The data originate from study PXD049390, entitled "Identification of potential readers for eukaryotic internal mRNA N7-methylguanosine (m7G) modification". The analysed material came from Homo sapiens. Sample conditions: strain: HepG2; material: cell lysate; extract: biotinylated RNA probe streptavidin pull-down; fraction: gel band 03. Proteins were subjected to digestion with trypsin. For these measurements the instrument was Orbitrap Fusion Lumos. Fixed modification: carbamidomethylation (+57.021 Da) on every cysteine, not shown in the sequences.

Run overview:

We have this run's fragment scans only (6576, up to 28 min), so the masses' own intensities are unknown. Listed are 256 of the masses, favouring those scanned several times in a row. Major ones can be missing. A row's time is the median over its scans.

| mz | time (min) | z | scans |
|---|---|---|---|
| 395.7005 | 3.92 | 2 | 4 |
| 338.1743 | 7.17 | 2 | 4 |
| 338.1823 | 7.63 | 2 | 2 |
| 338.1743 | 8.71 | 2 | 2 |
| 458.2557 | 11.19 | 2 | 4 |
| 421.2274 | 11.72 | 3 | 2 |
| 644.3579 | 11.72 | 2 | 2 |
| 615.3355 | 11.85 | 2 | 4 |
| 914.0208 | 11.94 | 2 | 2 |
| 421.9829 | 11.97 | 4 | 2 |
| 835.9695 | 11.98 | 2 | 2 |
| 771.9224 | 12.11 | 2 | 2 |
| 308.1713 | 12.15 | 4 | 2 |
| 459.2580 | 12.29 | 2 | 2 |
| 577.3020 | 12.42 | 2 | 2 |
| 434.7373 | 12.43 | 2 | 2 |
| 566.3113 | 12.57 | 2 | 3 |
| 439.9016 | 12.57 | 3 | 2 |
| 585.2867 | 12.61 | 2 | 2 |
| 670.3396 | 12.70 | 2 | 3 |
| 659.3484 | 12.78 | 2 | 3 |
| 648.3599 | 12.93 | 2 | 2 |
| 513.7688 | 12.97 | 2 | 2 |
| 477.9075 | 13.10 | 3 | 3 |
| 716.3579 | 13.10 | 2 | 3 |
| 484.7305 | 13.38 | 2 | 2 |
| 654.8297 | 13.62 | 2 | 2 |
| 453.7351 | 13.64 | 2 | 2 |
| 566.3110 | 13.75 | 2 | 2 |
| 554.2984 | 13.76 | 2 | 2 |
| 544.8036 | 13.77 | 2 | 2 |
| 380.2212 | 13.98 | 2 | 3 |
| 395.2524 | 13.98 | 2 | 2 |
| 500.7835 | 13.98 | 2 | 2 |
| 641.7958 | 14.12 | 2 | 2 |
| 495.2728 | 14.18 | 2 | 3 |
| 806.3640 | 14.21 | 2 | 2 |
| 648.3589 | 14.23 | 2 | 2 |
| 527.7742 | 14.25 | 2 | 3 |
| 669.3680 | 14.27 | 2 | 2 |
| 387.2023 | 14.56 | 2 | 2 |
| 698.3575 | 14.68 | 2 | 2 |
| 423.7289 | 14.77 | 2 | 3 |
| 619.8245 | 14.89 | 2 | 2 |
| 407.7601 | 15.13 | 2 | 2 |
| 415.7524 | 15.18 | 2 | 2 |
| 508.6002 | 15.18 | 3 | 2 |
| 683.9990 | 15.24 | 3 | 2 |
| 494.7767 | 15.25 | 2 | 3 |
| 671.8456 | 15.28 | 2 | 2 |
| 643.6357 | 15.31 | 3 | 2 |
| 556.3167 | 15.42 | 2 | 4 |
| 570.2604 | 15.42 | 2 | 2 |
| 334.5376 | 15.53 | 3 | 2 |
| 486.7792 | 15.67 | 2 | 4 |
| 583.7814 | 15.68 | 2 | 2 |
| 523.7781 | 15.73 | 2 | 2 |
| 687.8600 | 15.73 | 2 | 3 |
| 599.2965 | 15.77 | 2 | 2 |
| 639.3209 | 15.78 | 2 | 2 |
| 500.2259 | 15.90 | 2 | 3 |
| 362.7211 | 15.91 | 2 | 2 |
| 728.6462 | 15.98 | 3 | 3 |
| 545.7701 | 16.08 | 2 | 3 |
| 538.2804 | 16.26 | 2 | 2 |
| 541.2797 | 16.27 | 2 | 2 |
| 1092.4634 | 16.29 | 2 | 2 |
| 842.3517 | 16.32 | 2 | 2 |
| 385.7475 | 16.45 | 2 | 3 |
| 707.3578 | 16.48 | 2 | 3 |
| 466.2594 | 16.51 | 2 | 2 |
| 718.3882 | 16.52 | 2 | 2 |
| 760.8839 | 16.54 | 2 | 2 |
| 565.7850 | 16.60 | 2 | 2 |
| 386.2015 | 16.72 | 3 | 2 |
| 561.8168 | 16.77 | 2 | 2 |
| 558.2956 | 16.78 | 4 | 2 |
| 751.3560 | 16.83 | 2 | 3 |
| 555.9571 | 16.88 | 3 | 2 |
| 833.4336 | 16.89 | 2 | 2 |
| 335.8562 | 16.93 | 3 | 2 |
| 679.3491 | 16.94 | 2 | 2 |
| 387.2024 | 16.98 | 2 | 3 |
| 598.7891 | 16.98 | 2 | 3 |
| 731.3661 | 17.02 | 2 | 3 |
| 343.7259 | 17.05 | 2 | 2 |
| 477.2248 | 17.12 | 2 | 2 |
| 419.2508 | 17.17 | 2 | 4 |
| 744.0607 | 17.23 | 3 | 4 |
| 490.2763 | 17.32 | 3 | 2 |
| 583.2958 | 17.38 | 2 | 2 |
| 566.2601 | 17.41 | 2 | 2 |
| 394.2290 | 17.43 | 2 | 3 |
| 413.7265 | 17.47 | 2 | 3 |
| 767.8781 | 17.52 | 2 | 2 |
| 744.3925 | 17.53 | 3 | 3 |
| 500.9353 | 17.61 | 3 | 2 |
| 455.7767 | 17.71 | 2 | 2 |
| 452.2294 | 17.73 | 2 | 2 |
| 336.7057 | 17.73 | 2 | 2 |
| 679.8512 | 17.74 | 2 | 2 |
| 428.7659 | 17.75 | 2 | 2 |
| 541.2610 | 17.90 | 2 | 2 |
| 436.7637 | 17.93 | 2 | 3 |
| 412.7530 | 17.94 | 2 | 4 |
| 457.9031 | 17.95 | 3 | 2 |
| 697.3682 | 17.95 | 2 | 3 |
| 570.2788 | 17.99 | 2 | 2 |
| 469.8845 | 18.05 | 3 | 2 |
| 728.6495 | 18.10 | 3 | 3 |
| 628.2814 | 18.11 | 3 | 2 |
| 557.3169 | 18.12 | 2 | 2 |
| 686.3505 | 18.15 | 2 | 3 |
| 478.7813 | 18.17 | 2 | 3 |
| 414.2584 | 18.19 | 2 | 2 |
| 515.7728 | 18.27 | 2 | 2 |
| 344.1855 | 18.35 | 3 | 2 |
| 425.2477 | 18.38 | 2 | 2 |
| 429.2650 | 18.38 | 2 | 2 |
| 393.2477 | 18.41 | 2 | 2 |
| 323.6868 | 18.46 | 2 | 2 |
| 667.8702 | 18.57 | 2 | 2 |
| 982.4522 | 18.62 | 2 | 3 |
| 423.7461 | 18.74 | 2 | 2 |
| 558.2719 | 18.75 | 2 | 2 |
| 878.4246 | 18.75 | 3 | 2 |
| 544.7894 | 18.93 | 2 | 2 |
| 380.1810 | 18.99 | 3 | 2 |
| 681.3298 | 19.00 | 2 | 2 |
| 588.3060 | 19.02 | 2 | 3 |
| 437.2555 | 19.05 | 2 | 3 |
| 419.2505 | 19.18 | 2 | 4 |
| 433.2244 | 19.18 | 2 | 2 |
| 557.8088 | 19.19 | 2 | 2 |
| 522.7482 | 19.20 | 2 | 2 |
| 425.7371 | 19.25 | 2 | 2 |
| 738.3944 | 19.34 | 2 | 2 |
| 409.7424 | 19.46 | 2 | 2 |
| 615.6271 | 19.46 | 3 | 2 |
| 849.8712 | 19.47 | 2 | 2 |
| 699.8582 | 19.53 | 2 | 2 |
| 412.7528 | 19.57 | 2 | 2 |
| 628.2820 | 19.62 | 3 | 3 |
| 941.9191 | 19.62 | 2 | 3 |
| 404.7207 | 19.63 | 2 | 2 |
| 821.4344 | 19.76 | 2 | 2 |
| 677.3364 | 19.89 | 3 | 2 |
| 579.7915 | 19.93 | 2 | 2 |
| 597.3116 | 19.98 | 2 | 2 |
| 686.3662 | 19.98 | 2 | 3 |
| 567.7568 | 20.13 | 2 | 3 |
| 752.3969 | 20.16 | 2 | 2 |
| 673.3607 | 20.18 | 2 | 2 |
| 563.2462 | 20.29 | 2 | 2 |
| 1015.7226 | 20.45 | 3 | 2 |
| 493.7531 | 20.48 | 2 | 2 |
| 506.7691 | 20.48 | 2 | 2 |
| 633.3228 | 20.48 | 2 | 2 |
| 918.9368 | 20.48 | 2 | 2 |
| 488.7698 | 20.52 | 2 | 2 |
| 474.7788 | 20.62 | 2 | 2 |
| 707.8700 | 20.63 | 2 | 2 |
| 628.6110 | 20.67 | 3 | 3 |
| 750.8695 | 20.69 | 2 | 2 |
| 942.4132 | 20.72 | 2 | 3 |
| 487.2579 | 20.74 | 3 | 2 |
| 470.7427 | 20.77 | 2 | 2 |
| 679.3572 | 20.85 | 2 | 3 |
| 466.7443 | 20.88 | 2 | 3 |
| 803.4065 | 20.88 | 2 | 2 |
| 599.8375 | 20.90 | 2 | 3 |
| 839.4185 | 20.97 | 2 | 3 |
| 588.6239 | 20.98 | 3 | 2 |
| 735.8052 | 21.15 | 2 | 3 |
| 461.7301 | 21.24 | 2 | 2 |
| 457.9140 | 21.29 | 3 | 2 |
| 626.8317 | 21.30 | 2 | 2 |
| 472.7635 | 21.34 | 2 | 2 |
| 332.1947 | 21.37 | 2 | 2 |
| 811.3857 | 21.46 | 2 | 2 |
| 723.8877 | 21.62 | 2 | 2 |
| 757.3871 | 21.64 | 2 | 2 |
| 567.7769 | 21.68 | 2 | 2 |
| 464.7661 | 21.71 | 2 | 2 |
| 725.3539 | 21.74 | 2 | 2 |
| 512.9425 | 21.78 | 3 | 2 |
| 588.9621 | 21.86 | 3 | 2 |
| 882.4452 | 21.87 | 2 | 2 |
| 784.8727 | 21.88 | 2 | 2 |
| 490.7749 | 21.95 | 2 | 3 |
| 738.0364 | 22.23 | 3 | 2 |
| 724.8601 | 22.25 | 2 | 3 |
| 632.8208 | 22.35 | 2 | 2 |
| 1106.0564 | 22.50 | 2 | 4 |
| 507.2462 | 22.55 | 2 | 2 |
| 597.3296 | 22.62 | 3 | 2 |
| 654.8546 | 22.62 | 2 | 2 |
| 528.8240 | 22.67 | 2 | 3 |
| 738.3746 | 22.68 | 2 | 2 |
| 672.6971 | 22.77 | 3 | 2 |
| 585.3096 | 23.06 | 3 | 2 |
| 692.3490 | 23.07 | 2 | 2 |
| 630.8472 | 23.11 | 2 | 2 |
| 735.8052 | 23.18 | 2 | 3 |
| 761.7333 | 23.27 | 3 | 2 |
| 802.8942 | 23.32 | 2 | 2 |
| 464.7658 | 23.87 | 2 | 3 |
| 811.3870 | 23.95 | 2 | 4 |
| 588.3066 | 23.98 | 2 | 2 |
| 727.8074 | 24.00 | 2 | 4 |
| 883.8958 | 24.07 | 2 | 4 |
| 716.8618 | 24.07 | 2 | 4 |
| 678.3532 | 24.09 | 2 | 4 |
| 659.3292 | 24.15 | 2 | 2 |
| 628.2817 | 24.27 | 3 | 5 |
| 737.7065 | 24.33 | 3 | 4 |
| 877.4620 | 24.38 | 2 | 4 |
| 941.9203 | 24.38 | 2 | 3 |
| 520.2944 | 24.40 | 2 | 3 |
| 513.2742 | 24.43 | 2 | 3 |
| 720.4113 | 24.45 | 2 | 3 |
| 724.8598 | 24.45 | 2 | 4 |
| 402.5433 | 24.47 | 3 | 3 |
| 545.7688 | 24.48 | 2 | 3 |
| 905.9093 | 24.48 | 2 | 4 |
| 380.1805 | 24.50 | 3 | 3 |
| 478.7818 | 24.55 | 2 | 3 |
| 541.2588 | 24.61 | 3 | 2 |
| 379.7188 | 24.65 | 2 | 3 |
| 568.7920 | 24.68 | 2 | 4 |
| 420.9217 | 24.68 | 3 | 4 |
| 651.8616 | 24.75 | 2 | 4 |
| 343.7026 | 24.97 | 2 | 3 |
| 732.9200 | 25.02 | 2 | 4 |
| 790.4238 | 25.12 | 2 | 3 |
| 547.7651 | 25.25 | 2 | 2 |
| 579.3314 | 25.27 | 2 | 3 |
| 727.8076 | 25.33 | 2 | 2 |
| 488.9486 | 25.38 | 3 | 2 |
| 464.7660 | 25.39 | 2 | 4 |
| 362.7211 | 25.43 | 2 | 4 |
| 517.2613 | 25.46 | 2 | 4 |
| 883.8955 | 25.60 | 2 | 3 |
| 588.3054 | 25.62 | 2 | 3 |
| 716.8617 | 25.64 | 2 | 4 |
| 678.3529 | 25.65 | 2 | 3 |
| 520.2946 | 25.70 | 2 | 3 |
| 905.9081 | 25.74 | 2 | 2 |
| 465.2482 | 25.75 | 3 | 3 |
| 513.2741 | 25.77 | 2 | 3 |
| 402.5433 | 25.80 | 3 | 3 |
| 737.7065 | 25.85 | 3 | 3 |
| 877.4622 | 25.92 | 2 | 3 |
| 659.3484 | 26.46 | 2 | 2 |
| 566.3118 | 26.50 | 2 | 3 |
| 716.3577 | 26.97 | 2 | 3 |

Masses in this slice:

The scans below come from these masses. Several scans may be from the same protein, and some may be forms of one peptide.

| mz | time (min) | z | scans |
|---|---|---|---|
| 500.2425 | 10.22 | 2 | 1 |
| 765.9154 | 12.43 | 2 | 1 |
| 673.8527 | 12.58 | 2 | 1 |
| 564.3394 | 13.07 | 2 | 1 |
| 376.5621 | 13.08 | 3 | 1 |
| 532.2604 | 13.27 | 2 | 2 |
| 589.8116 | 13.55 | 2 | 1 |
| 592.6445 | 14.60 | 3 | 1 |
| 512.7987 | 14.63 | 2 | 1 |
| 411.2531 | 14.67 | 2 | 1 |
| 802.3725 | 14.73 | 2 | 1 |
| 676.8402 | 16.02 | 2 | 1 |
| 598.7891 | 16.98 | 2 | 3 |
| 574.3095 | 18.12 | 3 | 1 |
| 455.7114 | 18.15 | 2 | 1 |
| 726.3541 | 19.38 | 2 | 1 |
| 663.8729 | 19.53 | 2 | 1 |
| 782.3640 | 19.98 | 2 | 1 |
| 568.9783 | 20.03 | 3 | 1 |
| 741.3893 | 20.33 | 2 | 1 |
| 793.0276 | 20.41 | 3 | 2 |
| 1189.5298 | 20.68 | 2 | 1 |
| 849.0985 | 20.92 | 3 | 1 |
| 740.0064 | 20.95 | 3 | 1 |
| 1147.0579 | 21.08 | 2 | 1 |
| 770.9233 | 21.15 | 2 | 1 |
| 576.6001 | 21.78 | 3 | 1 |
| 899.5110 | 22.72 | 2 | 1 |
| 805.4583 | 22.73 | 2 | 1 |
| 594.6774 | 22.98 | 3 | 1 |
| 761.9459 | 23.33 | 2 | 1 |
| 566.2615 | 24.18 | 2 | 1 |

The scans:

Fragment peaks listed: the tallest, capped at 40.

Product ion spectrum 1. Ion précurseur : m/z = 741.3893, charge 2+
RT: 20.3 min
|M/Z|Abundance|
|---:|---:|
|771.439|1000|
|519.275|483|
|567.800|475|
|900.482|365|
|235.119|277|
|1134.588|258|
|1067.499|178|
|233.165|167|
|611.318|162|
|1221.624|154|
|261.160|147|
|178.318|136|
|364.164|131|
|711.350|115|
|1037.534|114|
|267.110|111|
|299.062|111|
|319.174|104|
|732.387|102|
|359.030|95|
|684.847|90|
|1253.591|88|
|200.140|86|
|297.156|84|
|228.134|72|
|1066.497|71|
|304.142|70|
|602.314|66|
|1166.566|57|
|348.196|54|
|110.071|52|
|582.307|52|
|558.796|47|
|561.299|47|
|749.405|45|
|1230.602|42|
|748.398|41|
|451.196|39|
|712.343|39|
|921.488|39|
Best match: IFSPHEPILEGSR
Assignment confidence: confident, 99%
Source protein: Double-stranded RNA-specific editase 1 (ADARB1, P78563)
Interpreted peaks: [(110.071, "immonium H"), (233.165, "a2"), (235.119, "PH internal"), (261.160, "b2"), (267.110, "HE internal"), (319.174, "y3"), (348.196, "b3"), (364.164, "PHE internal"), (451.196, "SPHE internal"), (519.275, "y9 2+"), (558.796, "y10-H2O 2+"), (561.299, "y5"), (567.800, "y10 2+"), (582.307, "b5"), (602.314, "y11-H2O 2+"), (611.318, "y11 2+"), (684.847, "y12 2+"), (711.350, "b6"), (732.387, "prec-H2O 2+"), (771.439, "y7"), (900.482, "y8"), (921.488, "b8"), (1037.534, "y9"), (1134.588, "y10"), (1221.624, "y11")]

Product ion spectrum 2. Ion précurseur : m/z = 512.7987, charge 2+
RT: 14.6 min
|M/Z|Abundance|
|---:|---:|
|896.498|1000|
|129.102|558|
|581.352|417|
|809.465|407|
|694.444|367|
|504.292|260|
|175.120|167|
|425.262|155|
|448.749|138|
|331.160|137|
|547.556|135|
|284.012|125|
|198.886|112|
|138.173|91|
Best match: KSDLGVHLR
Assignment confidence: confident, 99%
Source protein: Transcriptional repressor CTCF (CTCF, P49711)
Interpreted peaks: [(175.120, "y1"), (331.160, "b3"), (425.262, "y3"), (448.749, "y8 2+"), (504.292, "prec-NH3 2+"), (581.352, "y5"), (694.444, "y6"), (809.465, "y7"), (896.498, "y8")]

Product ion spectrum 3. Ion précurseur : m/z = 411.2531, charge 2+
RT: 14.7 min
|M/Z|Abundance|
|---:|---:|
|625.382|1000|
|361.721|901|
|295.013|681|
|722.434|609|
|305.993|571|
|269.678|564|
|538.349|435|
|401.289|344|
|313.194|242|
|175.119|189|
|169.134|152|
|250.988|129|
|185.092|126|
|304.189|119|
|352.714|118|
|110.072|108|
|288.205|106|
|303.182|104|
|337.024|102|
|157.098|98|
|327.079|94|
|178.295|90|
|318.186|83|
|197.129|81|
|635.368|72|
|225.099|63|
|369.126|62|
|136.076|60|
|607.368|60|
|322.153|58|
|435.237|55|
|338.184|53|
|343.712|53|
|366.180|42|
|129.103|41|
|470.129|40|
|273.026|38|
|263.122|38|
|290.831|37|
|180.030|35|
Best match: VPSHLLR
Assignment confidence: confident, 99%
Source protein: Double-stranded RNA-specific editase 1 (ADARB1, P78563)
Interpreted peaks: [(110.072, "immonium H"), (157.098, "PS-CO internal"), (169.134, "a2"), (175.119, "y1"), (185.092, "PS internal"), (197.129, "b2"), (225.099, "SH internal"), (269.678, "y4 2+"), (288.205, "y2"), (304.189, "y5-H2O 2+"), (313.194, "y5 2+"), (322.153, "PSH internal"), (338.184, "SHL internal"), (352.714, "y6-H2O 2+"), (361.721, "y6 2+"), (401.289, "y3"), (435.237, "PSHL internal"), (538.349, "y4"), (607.368, "y5-H2O"), (625.382, "y5"), (722.434, "y6")]

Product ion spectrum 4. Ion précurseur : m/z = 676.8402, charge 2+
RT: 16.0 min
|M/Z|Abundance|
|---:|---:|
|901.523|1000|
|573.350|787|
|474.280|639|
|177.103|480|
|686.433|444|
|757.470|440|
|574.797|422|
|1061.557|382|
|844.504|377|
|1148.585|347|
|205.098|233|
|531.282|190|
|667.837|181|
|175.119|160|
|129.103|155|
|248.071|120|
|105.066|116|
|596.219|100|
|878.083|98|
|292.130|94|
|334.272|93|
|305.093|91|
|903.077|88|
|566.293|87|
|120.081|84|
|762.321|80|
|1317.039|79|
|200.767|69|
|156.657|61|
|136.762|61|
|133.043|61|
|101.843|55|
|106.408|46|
Best match: GFSCGSAIVGGGKR
Assignment confidence: confident, 99%
Source protein: Keratin, type II cytoskeletal 4 (KRT4, P19013) (or a close relative), a common contaminant
Interpreted peaks: [(120.081, "immonium F"), (133.043, "immonium C(cam)"), (175.119, "y1"), (177.103, "a2"), (205.098, "b2"), (248.071, "SC internal"), (292.130, "b3"), (305.093, "SCG internal"), (474.280, "y5"), (531.282, "y11 2+"), (573.350, "y6"), (574.797, "y12 2+"), (596.219, "b6"), (667.837, "prec-H2O 2+"), (686.433, "y7"), (757.470, "y8"), (762.321, "b8-H2O"), (844.504, "y9"), (901.523, "y10"), (1061.557, "y11"), (1148.585, "y12")]

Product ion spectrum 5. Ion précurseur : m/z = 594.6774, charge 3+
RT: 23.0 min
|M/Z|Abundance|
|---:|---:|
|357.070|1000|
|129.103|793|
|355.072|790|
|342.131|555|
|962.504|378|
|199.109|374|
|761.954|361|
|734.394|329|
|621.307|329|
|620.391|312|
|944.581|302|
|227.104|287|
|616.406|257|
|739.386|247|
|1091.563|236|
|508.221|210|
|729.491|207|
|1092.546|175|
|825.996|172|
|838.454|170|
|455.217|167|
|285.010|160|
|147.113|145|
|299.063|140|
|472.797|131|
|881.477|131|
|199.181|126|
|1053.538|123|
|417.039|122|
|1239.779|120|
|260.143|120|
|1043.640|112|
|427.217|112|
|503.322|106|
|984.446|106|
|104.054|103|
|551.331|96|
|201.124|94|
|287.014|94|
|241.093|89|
Best match: MKGPEPVVSQIIDKLK
Assignment confidence: confident, 99%
Source protein: Glypican-3 (GPC3, P51654)
Interpreted peaks: [(104.054, "immonium M"), (129.103, "y1-H2O"), (147.113, "y1"), (260.143, "b2"), (472.797, "y8 2+"), (503.322, "y4"), (616.406, "y5"), (620.391, "y11 2+"), (729.491, "y6"), (739.386, "b7"), (761.954, "y14 2+"), (825.996, "y15 2+"), (838.454, "b8"), (944.581, "y8"), (1043.640, "y9"), (1053.538, "b10"), (1239.779, "y11")]

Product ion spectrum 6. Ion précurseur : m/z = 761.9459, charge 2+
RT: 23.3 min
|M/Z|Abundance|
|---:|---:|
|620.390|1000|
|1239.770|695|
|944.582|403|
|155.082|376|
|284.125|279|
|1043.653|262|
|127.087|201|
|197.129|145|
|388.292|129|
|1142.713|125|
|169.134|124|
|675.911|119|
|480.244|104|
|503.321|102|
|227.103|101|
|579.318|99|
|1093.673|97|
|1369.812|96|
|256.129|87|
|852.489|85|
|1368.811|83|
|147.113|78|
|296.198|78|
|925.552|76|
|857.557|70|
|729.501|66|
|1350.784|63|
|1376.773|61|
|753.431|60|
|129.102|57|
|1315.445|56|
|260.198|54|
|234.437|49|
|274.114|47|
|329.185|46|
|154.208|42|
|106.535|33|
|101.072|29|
Against scan 5, this peptide measures about 259.13 Da lighter. Shared peaks include that scan's y1, y4, y6, y8, y9, y11 and y11 2+. Moved by the same mass: that scan's b7 to 480.244 (b5 here), b8 to 579.318 (b6 here).
Best match: GPEPVVSQIIDKLK
Assignment confidence: confident, 99%
Source protein: Glypican-3 (GPC3, P51654)
Interpreted peaks: [(101.072, "immonium Q"), (127.087, "a2"), (129.102, "y1-H2O"), (147.113, "y1"), (155.082, "b2"), (169.134, "PV-CO internal"), (197.129, "PV internal"), (227.103, "PE internal"), (256.129, "a3"), (260.198, "y2"), (284.125, "b3"), (296.198, "PVV internal"), (329.185, "SQI internal"), (388.292, "y3"), (480.244, "b5"), (503.321, "y4"), (579.318, "b6"), (620.390, "y11 2+"), (675.911, "y12-H2O 2+"), (729.501, "y6"), (753.431, "prec-NH3 2+"), (857.557, "y7"), (944.582, "y8"), (1043.653, "y9"), (1142.713, "y10"), (1239.770, "y11"), (1350.784, "y12-H2O"), (1368.811, "y12"), (1369.812, "y12 isotope"), (1376.773, "b13")]

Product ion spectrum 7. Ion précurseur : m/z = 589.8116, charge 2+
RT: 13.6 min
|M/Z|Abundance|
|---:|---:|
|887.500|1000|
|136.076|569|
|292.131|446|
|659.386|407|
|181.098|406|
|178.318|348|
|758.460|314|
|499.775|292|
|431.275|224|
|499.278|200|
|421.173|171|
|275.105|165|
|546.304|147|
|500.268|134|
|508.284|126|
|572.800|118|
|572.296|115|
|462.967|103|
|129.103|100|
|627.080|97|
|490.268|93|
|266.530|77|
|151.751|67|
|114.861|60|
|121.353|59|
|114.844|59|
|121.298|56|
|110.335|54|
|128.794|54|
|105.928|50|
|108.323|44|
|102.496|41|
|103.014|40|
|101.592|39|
Best match: YQEVLDKQR
Assignment confidence: confident, 99%
Source protein: RING finger protein 214 (RNF214, Q8ND24)
Interpreted peaks: [(136.076, "immonium Y"), (275.105, "b2-NH3"), (292.131, "b2"), (421.173, "b3"), (431.275, "y3"), (499.278, "y8-H2O 2+"), (499.775, "y8-NH3 2+"), (508.284, "y8 2+"), (546.304, "y4"), (659.386, "y5"), (758.460, "y6"), (887.500, "y7")]

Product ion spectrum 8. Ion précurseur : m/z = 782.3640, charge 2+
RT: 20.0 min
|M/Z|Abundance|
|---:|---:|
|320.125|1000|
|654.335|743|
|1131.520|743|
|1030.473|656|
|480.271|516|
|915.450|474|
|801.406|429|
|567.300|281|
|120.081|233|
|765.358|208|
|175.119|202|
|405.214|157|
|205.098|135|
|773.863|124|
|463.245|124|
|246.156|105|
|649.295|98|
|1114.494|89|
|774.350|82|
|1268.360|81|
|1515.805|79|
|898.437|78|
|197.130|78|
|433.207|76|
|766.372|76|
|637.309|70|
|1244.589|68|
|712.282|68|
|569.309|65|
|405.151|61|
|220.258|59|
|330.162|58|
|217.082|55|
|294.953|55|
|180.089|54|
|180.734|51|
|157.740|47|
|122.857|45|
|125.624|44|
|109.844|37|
Best match: FGDLTDNFSSPHAR
Assignment confidence: confident, 99%
Source protein: Double-stranded RNA-specific editase 1 (ADARB1, P78563)
Interpreted peaks: [(120.081, "immonium F"), (175.119, "y1"), (205.098, "b2"), (217.082, "TD internal"), (246.156, "y2"), (320.125, "b3"), (405.214, "a4"), (433.207, "b4"), (463.245, "y4-NH3"), (480.271, "y4"), (567.300, "y5"), (637.309, "y6-NH3"), (649.295, "b6"), (654.335, "y6"), (773.863, "prec-NH3 2+"), (801.406, "y7"), (915.450, "y8"), (1030.473, "y9"), (1114.494, "y10-NH3"), (1131.520, "y10"), (1244.589, "y11")]

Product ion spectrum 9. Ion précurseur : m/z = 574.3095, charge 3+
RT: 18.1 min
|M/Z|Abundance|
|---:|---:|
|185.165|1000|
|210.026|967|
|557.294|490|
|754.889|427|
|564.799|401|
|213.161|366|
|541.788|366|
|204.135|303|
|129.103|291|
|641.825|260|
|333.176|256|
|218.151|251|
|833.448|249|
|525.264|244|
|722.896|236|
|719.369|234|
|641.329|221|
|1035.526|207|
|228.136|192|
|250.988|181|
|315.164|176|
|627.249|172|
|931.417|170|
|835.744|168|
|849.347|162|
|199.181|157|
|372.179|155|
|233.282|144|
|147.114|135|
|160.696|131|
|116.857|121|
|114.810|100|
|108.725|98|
Best match: VLAGVVM[+15.9949]TTGTDVKDAK
Assignment confidence: confident, 99%
Source protein: Double-stranded RNA-specific editase 1 (ADARB1, P78563)
Interpreted peaks: [(129.103, "y1-H2O"), (147.114, "y1"), (185.165, "a2"), (213.161, "b2"), (218.151, "y2"), (228.136, "AGV internal"), (315.164, "y3-H2O"), (333.176, "y3"), (641.329, "y12 2+"), (641.825, "y12 2+ isotope"), (719.369, "y14 2+"), (754.889, "y15 2+"), (833.448, "y8"), (1035.526, "y10")]

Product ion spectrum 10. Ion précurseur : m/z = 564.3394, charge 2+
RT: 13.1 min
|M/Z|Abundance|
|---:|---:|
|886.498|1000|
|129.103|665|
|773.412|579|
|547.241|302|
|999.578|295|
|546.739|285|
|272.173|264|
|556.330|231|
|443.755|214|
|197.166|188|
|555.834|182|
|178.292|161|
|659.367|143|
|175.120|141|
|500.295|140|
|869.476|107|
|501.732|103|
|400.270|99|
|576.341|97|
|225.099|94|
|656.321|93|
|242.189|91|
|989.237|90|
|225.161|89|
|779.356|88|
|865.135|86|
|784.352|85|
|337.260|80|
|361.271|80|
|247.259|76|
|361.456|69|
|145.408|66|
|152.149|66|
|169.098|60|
Best match: KIINQMKPR
Assignment confidence: confident, 99%
Source protein: Cleavage and polyadenylation specificity factor subunit 2 (CPSF2, Q9P2I0)
Interpreted peaks: [(175.120, "y1"), (225.161, "b2-NH3"), (242.189, "b2"), (272.173, "y2"), (337.260, "b3-H2O"), (400.270, "y3"), (443.755, "y7 2+"), (500.295, "y8 2+"), (555.834, "prec-NH3 2+"), (556.330, "prec-NH3 2+ isotope"), (659.367, "y5"), (773.412, "y6"), (869.476, "y7-NH3"), (886.498, "y7"), (999.578, "y8")]

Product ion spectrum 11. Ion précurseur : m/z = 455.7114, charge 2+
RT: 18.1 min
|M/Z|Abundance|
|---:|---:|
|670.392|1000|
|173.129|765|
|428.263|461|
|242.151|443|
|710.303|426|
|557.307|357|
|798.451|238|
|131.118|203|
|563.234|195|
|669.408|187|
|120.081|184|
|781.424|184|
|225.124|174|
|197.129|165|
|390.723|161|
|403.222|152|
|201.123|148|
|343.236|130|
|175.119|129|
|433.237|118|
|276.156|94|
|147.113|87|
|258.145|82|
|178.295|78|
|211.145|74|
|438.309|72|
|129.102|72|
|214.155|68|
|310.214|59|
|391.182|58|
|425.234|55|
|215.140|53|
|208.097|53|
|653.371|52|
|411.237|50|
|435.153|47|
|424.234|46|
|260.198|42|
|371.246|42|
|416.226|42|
Best match: SLFGDDEK
Assignment confidence: fairly confident, 85%
Source protein: Cleavage and polyadenylation specificity factor subunit 2 (CPSF2, Q9P2I0)
Interpreted peaks: [(120.081, "immonium F"), (129.102, "y1-H2O"), (147.113, "y1"), (173.129, "a2"), (201.123, "b2"), (258.145, "y2-H2O"), (276.156, "y2"), (391.182, "y3"), (435.153, "FGDD internal"), (563.234, "y5"), (710.303, "y6")]

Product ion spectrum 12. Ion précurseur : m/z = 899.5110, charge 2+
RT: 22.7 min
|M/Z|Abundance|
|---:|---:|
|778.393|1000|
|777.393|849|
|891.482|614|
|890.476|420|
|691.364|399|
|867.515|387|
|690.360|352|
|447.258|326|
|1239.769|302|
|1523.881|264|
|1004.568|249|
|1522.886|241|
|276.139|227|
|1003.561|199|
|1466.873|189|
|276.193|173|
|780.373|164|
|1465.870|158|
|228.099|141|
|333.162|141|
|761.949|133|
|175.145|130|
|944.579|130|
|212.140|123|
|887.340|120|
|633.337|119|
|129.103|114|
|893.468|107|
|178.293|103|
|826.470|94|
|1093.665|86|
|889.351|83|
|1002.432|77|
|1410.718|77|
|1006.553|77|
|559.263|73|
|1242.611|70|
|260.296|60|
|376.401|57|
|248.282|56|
Compared with scan 5, this peptide measures about 16.00 Da heavier. Recurring here: that scan's y8, y11 and y14 2+. Moved by the same mass: that scan's b2 to 276.139.
Best match: M[+15.9949]KGPEPVVSQIIDKLK
Assignment confidence: fairly confident, 90%
Source protein: Glypican-3 (GPC3, P51654)
Interpreted peaks: [(129.103, "y1-H2O"), (212.140, "b2-CH4SO"), (276.139, "b2"), (333.162, "b3"), (559.263, "b5"), (761.949, "y14 2+"), (826.470, "b15 2+"), (867.515, "prec-CH4SO 2+"), (944.579, "y8"), (1239.769, "y11"), (1410.718, "b13"), (1465.870, "y13"), (1466.873, "y13 isotope"), (1522.886, "y14"), (1523.881, "y14 isotope")]

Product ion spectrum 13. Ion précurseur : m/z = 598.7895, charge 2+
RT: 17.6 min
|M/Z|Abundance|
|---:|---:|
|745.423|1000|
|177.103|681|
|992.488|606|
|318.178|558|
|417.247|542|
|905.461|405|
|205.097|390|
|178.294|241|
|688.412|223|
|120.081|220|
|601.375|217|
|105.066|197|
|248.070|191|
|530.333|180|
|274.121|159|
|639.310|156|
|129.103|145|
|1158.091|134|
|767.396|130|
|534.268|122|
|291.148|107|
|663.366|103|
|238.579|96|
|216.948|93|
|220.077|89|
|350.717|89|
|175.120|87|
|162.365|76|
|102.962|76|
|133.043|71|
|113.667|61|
Against scan 4, this peptide measures about 156.10 Da lighter. Recurring here: that scan's b2. Shifted by that mass: that scan's y5 to 318.178 (y4 here), y6 to 417.247 (y5 here), y7 to 530.333 (y6 here), y8 to 601.375 (y7 here), y9 to 688.412 (y8 here).
Best match: GFSCGSAIVGGGK
Assignment confidence: confident, 99%
Source protein: Keratin, type II cytoskeletal 4 (KRT4, P19013) (or a close relative), a common contaminant
Interpreted peaks: [(120.081, "immonium F"), (129.103, "y1-H2O"), (133.043, "immonium C(cam)"), (177.103, "a2"), (205.097, "b2"), (220.077, "SC-CO internal"), (248.070, "SC internal"), (274.121, "b3-H2O"), (318.178, "y4"), (417.247, "y5"), (530.333, "y6"), (601.375, "y7"), (688.412, "y8"), (745.423, "y9"), (905.461, "y10"), (992.488, "y11")]

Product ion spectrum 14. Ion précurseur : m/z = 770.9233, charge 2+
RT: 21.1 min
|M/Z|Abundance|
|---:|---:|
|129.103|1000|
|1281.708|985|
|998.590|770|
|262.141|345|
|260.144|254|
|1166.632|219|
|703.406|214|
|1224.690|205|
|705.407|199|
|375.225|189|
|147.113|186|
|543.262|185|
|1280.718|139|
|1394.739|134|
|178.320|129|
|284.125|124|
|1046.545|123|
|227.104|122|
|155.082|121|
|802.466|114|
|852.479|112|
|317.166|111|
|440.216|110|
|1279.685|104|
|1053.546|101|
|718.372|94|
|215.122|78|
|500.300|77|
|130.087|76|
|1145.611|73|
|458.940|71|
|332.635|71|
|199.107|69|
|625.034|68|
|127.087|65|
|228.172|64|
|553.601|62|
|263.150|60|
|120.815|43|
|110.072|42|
Against scan 5, this peptide measures about 241.18 Da lighter. Recurring here: scan 5's b2, b10 and y1. Shifted by that mass: scan 5's y4 to 262.141 (y2 here), y5 to 375.225 (y3 here), y8 to 703.406 (y6 here), y9 to 802.466 (y7 here), y11 to 998.590 (y9 here).
Best match: MKGPEPVVSQIIDK
Assignment confidence: confident, 99%
Source protein: Glypican-3 (GPC3, P51654)
Interpreted peaks: [(127.087, "GP-CO internal"), (129.103, "y1-H2O"), (130.087, "y1-NH3"), (147.113, "y1"), (155.082, "GP internal"), (199.107, "PE-CO internal"), (227.104, "PE internal"), (260.144, "b2"), (262.141, "y2"), (284.125, "GPE internal"), (317.166, "b3"), (375.225, "y3"), (543.262, "b5"), (703.406, "y6"), (705.407, "y13 2+"), (802.466, "y7"), (998.590, "y9"), (1053.546, "b10"), (1166.632, "b11"), (1224.690, "y11"), (1281.708, "y12"), (1394.739, "b13")]

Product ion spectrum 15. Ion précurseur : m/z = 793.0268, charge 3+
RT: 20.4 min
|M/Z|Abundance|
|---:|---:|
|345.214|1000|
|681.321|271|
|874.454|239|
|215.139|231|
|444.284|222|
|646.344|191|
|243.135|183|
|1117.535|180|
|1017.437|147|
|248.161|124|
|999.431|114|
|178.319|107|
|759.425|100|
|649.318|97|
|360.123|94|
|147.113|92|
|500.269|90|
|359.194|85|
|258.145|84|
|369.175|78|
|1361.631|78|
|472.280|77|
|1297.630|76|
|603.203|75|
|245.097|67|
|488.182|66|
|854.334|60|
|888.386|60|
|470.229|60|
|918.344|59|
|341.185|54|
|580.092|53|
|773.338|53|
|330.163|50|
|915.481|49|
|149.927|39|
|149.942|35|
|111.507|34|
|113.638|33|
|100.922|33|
Best match: LESGLTNGDEPM[+15.9949]DQDLSDVPTK
Assignment confidence: confident, 99%
Source protein: Cleavage and polyadenylation specificity factor subunit 2 (CPSF2, Q9P2I0)
Interpreted peaks: [(147.113, "y1"), (215.139, "a2"), (243.135, "b2"), (245.097, "PM[+15.9949] internal"), (248.161, "y2"), (258.145, "SGL internal"), (330.163, "b3"), (345.214, "y3"), (359.194, "SGLT internal"), (360.123, "PM[+15.9949]D internal"), (369.175, "b4-H2O"), (444.284, "y4"), (472.280, "a5"), (488.182, "PM[+15.9949]DQ internal"), (500.269, "b5"), (646.344, "y6"), (649.318, "y12-CH4SO 2+"), (681.321, "y12 2+"), (759.425, "y7"), (874.454, "y8"), (999.431, "b10-NH3"), (1117.535, "y10"), (1297.630, "y12-CH4SO"), (1361.631, "y12")]

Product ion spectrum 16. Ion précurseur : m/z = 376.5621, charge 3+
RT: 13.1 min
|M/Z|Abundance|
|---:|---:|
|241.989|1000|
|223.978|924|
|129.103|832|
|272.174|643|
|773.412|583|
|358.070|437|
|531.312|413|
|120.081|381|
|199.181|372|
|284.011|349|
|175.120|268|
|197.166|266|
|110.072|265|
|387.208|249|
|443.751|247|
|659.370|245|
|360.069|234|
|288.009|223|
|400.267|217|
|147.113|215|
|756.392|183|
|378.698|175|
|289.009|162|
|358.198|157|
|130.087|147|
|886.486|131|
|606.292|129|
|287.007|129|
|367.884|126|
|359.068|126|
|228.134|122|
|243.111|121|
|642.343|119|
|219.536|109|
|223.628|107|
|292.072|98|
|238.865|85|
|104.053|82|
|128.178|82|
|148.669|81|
Same neutral mass as scan 10, in a different charge state and at about the same time. Recurring here: that scan's y1, y2, y3, y5, y6, y7 and y7 2+.
Best match: KIINQMKPR
Assignment confidence: confident, 99%
Source protein: Cleavage and polyadenylation specificity factor subunit 2 (CPSF2, Q9P2I0)
Interpreted peaks: [(104.053, "immonium M"), (175.120, "y1"), (272.174, "y2"), (378.698, "y6-NH3 2+"), (387.208, "y6 2+"), (400.267, "y3"), (443.751, "y7 2+"), (531.312, "y4"), (642.343, "y5-NH3"), (659.370, "y5"), (756.392, "y6-NH3"), (773.412, "y6"), (886.486, "y7")]

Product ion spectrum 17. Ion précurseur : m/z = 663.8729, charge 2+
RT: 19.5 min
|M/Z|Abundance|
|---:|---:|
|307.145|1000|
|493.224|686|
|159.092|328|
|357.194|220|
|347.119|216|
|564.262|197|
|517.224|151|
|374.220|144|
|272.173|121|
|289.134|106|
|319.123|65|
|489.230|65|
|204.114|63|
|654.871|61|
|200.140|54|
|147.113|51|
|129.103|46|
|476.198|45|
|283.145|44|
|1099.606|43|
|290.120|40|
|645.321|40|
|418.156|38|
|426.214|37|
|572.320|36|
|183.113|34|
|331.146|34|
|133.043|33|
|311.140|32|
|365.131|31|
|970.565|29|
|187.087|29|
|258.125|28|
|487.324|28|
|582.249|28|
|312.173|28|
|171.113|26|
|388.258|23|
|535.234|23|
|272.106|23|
Best match: QVENQLQVQLK
Assignment confidence: fairly confident, 90%
Source protein: RING finger protein 214 (RNF214, Q8ND24)
Interpreted peaks: [(129.103, "y1-H2O"), (147.113, "y1"), (200.140, "a2"), (388.258, "y3"), (487.324, "y4"), (582.249, "b5-NH3"), (654.871, "prec-H2O 2+"), (970.565, "y8"), (1099.606, "y9")]

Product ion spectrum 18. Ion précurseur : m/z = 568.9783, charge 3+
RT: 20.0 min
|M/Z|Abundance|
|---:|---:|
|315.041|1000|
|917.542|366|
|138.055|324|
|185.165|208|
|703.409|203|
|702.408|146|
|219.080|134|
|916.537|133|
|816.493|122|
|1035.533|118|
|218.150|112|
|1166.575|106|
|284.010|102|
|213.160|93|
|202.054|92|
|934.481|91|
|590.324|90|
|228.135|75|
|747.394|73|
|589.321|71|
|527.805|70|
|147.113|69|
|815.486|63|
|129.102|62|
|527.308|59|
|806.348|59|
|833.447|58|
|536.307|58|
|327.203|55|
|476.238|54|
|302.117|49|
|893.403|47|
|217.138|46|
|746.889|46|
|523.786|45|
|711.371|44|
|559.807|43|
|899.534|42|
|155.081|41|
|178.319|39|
Against scan 9, the neutral mass is about 15.99 Da lighter. The peaks in common include that scan's b2, y1, y2 and y10. Shifted by that mass, divided by the ion's charge: scan 9's y14 2+ to 711.371, y15 2+ to 746.889.
Best match: VLAGVVMTTGTDVKDAK
Assignment confidence: confident, 99%
Source protein: Double-stranded RNA-specific editase 1 (ADARB1, P78563)
Interpreted peaks: [(129.102, "y1-H2O"), (147.113, "y1"), (185.165, "a2"), (213.160, "b2"), (218.150, "y2"), (228.135, "AGV internal"), (327.203, "AGVV internal"), (711.371, "y14 2+"), (746.889, "y15 2+"), (747.394, "y15 2+ isotope"), (934.481, "y9"), (1035.533, "y10"), (1166.575, "y11")]
Likely also present: AM[+15.9949]TILLEEAK (2+, m/z 567.81): b2 219.080, y4 476.238, y5 589.321, y6 702.408, y7 815.486, y8 916.537

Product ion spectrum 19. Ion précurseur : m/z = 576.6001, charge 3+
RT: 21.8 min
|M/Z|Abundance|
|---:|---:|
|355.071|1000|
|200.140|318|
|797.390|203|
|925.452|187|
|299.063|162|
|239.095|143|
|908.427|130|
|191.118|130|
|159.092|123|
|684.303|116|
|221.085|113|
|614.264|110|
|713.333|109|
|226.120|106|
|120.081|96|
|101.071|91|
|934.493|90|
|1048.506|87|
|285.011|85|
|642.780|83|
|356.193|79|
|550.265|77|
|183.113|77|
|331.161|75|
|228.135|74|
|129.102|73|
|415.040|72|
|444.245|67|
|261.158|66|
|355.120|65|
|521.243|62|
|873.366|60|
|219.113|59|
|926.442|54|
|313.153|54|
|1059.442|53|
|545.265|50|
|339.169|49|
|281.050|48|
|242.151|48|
Best match: TTQIPQWCVEYM[+15.9949]R
Assignment confidence: confident, 99%
Source protein: ATP-dependent RNA helicase DHX15 (DHX15, O43143)
Interpreted peaks: [(101.071, "immonium Q"), (159.092, "immonium W"), (313.153, "b3-H2O"), (331.161, "b3"), (444.245, "b4"), (550.265, "y4-CH4SO"), (614.264, "y4"), (642.780, "y9 2+"), (713.333, "y5"), (873.366, "y6"), (1059.442, "y7")]

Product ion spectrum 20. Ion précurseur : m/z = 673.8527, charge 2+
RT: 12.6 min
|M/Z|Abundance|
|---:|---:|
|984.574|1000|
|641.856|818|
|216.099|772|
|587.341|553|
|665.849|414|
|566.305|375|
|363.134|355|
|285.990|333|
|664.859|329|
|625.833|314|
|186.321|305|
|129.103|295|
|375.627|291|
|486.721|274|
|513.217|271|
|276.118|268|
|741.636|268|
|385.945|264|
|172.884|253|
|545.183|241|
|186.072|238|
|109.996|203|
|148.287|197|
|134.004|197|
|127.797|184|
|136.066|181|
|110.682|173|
Best match: SQM[+15.9949]PTAKPLETK
Assignment confidence: fairly confident, 90%
Source protein: Transcription initiation factor TFIID subunit 3 (TAF3, Q5VWG9)
Interpreted peaks: [(129.103, "y1-H2O"), (216.099, "b2"), (363.134, "b3"), (566.305, "y10 2+"), (587.341, "y5"), (641.856, "prec-CH4SO 2+"), (984.574, "y9")]

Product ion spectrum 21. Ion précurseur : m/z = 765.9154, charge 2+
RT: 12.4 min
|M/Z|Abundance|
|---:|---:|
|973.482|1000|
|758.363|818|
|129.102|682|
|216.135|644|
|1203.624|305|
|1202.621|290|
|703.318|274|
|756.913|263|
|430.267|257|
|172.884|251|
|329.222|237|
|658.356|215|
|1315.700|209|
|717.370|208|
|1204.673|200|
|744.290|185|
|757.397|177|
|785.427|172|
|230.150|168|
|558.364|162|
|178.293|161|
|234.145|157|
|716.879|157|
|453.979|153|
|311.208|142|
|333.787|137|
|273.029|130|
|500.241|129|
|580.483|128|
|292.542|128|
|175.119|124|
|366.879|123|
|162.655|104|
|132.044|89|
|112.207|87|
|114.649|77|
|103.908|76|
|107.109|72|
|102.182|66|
Best match: SKITKPNVYHESK
Assignment confidence: confident, 99%
Source protein: Double-stranded RNA-specific editase 1 (ADARB1, P78563)
Interpreted peaks: [(129.102, "y1-H2O"), (216.135, "b2"), (230.150, "TK internal"), (234.145, "y2"), (311.208, "b3-H2O"), (329.222, "b3"), (430.267, "b4"), (558.364, "b5"), (658.356, "y11 2+"), (756.913, "prec-H2O 2+"), (973.482, "y8"), (1202.621, "y10"), (1203.624, "y10 isotope"), (1315.700, "y11")]

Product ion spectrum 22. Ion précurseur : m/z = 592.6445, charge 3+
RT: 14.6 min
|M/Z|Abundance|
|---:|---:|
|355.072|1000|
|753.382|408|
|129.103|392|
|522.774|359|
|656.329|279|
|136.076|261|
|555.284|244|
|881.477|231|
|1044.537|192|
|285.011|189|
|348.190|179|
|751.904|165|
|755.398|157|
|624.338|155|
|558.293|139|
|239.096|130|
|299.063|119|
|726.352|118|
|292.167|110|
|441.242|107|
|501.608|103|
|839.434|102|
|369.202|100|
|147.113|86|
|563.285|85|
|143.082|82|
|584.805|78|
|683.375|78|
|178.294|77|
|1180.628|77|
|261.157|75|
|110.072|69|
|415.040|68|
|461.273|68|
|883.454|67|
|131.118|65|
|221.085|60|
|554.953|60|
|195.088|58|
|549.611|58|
Best match: ICHGKPVTQVTWHGR
Assignment confidence: confident, 99%
Source protein: Ribosome biogenesis protein BOP1 (BOP1, Q14137)
Interpreted peaks: [(110.072, "immonium H"), (369.202, "y3"), (501.608, "y13 3+"), (554.953, "y14 3+"), (555.284, "y4"), (656.329, "y5"), (683.375, "y12 2+"), (751.904, "y13 2+"), (755.398, "y6"), (883.454, "y7"), (1180.628, "y10")]

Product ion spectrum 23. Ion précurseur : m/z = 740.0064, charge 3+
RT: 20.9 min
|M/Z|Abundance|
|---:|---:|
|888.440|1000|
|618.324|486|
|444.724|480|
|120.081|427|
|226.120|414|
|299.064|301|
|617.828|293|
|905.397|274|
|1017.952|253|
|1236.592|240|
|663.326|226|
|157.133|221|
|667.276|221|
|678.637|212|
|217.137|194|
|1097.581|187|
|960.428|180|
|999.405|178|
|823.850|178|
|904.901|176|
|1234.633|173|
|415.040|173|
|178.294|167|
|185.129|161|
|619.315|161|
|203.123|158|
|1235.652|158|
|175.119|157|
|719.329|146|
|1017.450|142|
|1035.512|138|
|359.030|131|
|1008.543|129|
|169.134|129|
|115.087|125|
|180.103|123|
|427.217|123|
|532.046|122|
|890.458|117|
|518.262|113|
Best match: IAPQYYDMSNFPQCEAKR
Assignment confidence: fairly confident, 90%
Source protein: ATP-dependent RNA helicase DHX15 (DHX15, O43143)
Interpreted peaks: [(120.081, "immonium F"), (157.133, "a2"), (175.119, "y1"), (185.129, "b2"), (226.120, "PQ internal"), (444.724, "y7 2+"), (518.262, "y8 2+"), (663.326, "y5"), (667.276, "PQYYD internal"), (678.637, "y16 3+"), (888.440, "y7"), (904.901, "y14 2+"), (905.397, "y14 2+ isotope"), (960.428, "y15-NH3 2+"), (1017.450, "y16 2+"), (1017.952, "y16 2+ isotope"), (1035.512, "y8"), (1236.592, "y10")]

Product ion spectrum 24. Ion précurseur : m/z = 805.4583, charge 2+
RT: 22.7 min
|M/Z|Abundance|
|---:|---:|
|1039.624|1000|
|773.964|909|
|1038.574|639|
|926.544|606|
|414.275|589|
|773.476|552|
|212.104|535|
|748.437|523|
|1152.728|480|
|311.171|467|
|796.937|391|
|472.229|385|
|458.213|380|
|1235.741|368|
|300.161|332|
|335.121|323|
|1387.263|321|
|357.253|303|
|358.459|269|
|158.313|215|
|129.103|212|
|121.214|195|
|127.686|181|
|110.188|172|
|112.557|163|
Best match: NPVM[+15.9949]ILNELRPGLK
Assignment confidence: confident, 99%
Source protein: Double-stranded RNA-specific editase 1 (ADARB1, P78563)
Interpreted peaks: [(129.103, "y1-H2O"), (212.104, "b2"), (311.171, "b3"), (414.275, "y4"), (458.213, "b4"), (748.437, "y13 2+"), (796.937, "prec-NH3 2+"), (926.544, "y8"), (1039.624, "y9"), (1152.728, "y10")]

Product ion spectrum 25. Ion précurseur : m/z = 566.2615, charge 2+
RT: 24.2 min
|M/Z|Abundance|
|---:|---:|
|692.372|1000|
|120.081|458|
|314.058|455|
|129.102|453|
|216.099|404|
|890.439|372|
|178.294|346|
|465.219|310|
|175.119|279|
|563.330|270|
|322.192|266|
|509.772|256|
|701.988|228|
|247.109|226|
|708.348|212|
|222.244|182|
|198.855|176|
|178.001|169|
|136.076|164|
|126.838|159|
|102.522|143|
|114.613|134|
Best match: unknown

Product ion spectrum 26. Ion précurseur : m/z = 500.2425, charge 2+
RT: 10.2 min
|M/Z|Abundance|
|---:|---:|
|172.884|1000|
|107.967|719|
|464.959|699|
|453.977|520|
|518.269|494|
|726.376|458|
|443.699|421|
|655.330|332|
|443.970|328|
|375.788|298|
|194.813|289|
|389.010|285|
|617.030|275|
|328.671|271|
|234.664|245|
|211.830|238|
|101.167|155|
Best match: LCAHSQQR
Assignment confidence: confident, 99%
Source protein: Glypican-3 (GPC3, P51654)
Interpreted peaks: [(443.699, "y7 2+"), (518.269, "y4"), (655.330, "y5"), (726.376, "y6")]

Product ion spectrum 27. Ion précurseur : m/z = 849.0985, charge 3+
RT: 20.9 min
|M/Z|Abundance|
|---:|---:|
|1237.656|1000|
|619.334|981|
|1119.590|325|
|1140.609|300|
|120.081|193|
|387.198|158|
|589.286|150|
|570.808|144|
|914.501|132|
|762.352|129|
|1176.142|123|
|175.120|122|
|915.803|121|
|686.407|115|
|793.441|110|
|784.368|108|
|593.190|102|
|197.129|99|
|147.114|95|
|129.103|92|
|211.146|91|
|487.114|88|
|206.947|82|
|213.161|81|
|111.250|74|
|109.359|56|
Best match: no peptide assigned

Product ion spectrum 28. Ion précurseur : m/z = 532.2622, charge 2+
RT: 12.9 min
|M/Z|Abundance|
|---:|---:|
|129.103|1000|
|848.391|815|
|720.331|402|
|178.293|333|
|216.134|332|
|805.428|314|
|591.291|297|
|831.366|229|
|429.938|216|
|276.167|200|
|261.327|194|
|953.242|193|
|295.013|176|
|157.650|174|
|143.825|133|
Best match: SKQEWETR
Assignment confidence: confident, 99%
Source protein: RING finger protein 214 (RNF214, Q8ND24)
Interpreted peaks: [(216.134, "b2"), (276.167, "y2"), (591.291, "y4"), (720.331, "y5"), (831.366, "y6-NH3"), (848.391, "y6")]

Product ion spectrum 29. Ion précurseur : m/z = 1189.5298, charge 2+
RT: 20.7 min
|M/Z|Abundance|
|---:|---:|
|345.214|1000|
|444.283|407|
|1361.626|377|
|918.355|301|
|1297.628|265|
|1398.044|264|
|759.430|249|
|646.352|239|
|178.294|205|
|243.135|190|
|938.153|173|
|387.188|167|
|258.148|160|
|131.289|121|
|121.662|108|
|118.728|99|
Against scan 15, this peptide measures about 0.99 Da heavier. Recurring here: that scan's b2, y3, y4, y6, y7 and y12.
Best match: LESGLTN[+0.9840]GDEPM[+15.9949]DQDLSDVPTK
Assignment confidence: fairly confident, 90%
Source protein: Cleavage and polyadenylation specificity factor subunit 2 (CPSF2, Q9P2I0)
Interpreted peaks: [(243.135, "b2"), (258.148, "SGL internal"), (345.214, "y3"), (387.188, "b4"), (444.283, "y4"), (646.352, "y6"), (759.430, "y7"), (1297.628, "y12-CH4SO"), (1361.626, "y12")]

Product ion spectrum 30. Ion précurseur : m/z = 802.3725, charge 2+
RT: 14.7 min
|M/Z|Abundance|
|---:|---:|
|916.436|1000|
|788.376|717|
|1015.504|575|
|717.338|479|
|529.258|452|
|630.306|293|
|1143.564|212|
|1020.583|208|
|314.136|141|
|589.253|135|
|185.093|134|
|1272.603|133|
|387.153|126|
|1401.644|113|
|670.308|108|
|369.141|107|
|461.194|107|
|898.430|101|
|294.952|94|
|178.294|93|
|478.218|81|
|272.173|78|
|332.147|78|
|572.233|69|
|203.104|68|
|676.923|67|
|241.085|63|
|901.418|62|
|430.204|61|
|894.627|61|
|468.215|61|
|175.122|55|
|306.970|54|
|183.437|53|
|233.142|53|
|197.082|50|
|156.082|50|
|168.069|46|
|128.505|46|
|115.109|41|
Best match: TTEEQVQASTPCPR
Assignment confidence: confident, 99%
Source protein: Ribosome biogenesis protein BOP1 (BOP1, Q14137)
Interpreted peaks: [(175.122, "y1"), (185.093, "b2-H2O"), (203.104, "b2"), (272.173, "y2"), (314.136, "b3-H2O"), (332.147, "b3"), (369.141, "EEQ-H2O internal"), (387.153, "EEQ internal"), (461.194, "b4"), (529.258, "y4"), (589.253, "b5"), (630.306, "y5"), (670.308, "b6-H2O"), (717.338, "y6"), (788.376, "y7"), (898.430, "y8-H2O"), (916.436, "y8"), (1015.504, "y9"), (1143.564, "y10"), (1272.603, "y11"), (1401.644, "y12")]

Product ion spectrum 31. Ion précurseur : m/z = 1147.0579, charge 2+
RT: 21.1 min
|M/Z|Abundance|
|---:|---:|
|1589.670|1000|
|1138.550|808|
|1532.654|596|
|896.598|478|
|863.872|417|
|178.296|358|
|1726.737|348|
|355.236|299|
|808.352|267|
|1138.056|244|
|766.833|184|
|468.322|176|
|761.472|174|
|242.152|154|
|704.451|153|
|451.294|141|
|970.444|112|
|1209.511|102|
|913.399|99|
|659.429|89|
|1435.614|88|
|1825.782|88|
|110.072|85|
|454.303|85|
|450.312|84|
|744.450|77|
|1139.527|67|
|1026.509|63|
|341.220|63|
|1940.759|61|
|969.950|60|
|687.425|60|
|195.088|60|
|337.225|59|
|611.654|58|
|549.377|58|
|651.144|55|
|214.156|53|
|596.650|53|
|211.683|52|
Best match: QLIIVHGPPEASQDLAECCR
Assignment confidence: fairly confident, 90%
Source protein: Cleavage and polyadenylation specificity factor subunit 2 (CPSF2, Q9P2I0)
Interpreted peaks: [(110.072, "immonium H"), (195.088, "HG internal"), (214.156, "a2"), (242.152, "b2"), (337.225, "b3-H2O"), (355.236, "b3"), (450.312, "b4-H2O"), (451.294, "b4-NH3"), (468.322, "b4"), (549.377, "b5-H2O"), (687.425, "b6-NH3"), (704.451, "b6"), (744.450, "b7-NH3"), (761.472, "b7"), (766.833, "y13 2+"), (808.352, "y6"), (863.872, "y15 2+"), (913.399, "y16 2+"), (969.950, "y17 2+"), (970.444, "y17 2+ isotope"), (1138.056, "prec-H2O 2+"), (1138.550, "prec-NH3 2+"), (1209.511, "y10"), (1435.614, "y12"), (1532.654, "y13"), (1589.670, "y14"), (1726.737, "y15")]

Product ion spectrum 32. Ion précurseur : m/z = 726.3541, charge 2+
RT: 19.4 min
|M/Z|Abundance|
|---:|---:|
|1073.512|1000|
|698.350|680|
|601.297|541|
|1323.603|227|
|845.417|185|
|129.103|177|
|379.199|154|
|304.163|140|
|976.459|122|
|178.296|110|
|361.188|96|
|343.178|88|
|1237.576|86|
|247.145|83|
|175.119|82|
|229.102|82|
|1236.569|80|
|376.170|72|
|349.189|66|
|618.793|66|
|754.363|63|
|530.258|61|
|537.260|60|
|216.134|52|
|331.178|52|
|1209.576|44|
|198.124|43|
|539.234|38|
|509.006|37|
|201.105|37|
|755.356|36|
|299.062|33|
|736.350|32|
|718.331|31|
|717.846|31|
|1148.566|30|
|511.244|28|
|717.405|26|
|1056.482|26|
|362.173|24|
Best match: KSYPMFPAPEER
Assignment confidence: confident, 99%
Source protein: Cleavage and polyadenylation specificity factor subunit 2 (CPSF2, Q9P2I0)
Interpreted peaks: [(175.119, "y1"), (198.124, "b2-H2O"), (201.105, "PM-CO internal"), (216.134, "b2"), (229.102, "PM internal"), (304.163, "y2"), (361.188, "b3-H2O"), (362.173, "b3-NH3"), (376.170, "PMF internal"), (379.199, "b3"), (530.258, "y4"), (537.260, "y9 2+"), (539.234, "YPMF internal"), (601.297, "y5"), (618.793, "y10 2+"), (698.350, "y6"), (717.846, "prec-NH3 2+"), (736.350, "b6-H2O"), (754.363, "b6"), (845.417, "y7"), (976.459, "y8"), (1056.482, "y9-NH3"), (1073.512, "y9"), (1236.569, "y10"), (1237.576, "y10 isotope"), (1323.603, "y11")]

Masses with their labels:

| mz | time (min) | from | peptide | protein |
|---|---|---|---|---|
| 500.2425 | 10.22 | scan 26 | LCAHSQQR | GPC3 |
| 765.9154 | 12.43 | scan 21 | SKITKPNVYHESK | ADARB1 |
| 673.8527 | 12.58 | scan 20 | SQM[+15.9949]PTAKPLETK | TAF3 |
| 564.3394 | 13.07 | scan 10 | KIINQMKPR | CPSF2 |
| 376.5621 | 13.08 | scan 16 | KIINQMKPR | CPSF2 |
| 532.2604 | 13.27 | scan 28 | SKQEWETR | RNF214 |
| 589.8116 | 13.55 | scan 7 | YQEVLDKQR | RNF214 |
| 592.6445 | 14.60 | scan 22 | ICHGKPVTQVTWHGR | BOP1 |
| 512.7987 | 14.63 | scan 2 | KSDLGVHLR | CTCF |
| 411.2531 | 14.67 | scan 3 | VPSHLLR | ADARB1 |
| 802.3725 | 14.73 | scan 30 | TTEEQVQASTPCPR | BOP1 |
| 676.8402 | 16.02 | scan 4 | GFSCGSAIVGGGKR | KRT4 (or a close relative), a contaminant |
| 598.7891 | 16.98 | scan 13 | GFSCGSAIVGGGK | KRT4 (or a close relative), a contaminant |
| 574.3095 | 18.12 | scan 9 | VLAGVVM[+15.9949]TTGTDVKDAK | ADARB1 |
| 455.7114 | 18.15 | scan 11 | SLFGDDEK | CPSF2 |
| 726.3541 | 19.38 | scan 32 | KSYPMFPAPEER | CPSF2 |
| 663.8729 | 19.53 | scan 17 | QVENQLQVQLK | RNF214 |
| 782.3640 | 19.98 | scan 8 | FGDLTDNFSSPHAR | ADARB1 |
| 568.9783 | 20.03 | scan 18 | VLAGVVMTTGTDVKDAK | ADARB1 |
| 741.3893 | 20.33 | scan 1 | IFSPHEPILEGSR | ADARB1 |
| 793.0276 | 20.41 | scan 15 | LESGLTNGDEPM[+15.9949]DQDLSDVPTK | CPSF2 |
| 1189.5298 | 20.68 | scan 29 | LESGLTN[+0.9840]GDEPM[+15.9949]DQDLSDVPTK | CPSF2 |
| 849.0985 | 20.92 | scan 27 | unknown | - |
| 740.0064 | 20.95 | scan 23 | IAPQYYDMSNFPQCEAKR | DHX15 |
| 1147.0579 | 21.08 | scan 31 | QLIIVHGPPEASQDLAECCR | CPSF2 |
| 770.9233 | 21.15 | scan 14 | MKGPEPVVSQIIDK | GPC3 |
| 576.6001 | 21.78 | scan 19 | TTQIPQWCVEYM[+15.9949]R | DHX15 |
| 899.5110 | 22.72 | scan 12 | M[+15.9949]KGPEPVVSQIIDKLK | GPC3 |
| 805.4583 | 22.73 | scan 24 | NPVM[+15.9949]ILNELRPGLK | ADARB1 |
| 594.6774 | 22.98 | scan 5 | MKGPEPVVSQIIDKLK | GPC3 |
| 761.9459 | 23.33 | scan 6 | GPEPVVSQIIDKLK | GPC3 |
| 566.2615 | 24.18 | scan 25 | unknown | - |

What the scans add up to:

- Scans 1, 3, 8, 9, 18, 21 and 24: 6 peptides of Double-stranded RNA-specific editase 1 (ADARB1, P78563). These scans cover residues 235-248, 335-348, 351-367, 456-468 and 683-702 of its 741 residues.
- Scans 4 and 13: 2 peptides of Keratin, type II cytoskeletal 4 (KRT4, P19013), a common contaminant. These scans cover residues 14-27 of its 520 residues.
- Scans 5, 6, 12, 14 and 26: 4 peptides of Glypican-3 (GPC3, P51654). These scans cover residues 348-355 and 452-467 of its 580 residues.
- Scans 7, 17 and 28: 3 peptides of RING finger protein 214 (RNF214, Q8ND24). These scans cover residues 240-259 and 393-400 of its 703 residues.
- Scans 10, 11, 15, 16, 29, 31 and 32: 5 peptides of Cleavage and polyadenylation specificity factor subunit 2 (CPSF2, Q9P2I0). These scans cover residues 459-470, 500-521, 551-579 and 681-688 of its 782 residues.
- Scans 19 and 23: 2 peptides of ATP-dependent RNA helicase DHX15 (DHX15, O43143). These scans cover residues 167-179 and 761-778 of its 795 residues.
- Scans 22 and 30: 2 peptides of Ribosome biogenesis protein BOP1 (BOP1, Q14137). These scans cover residues 97-110 and 531-545 of its 746 residues.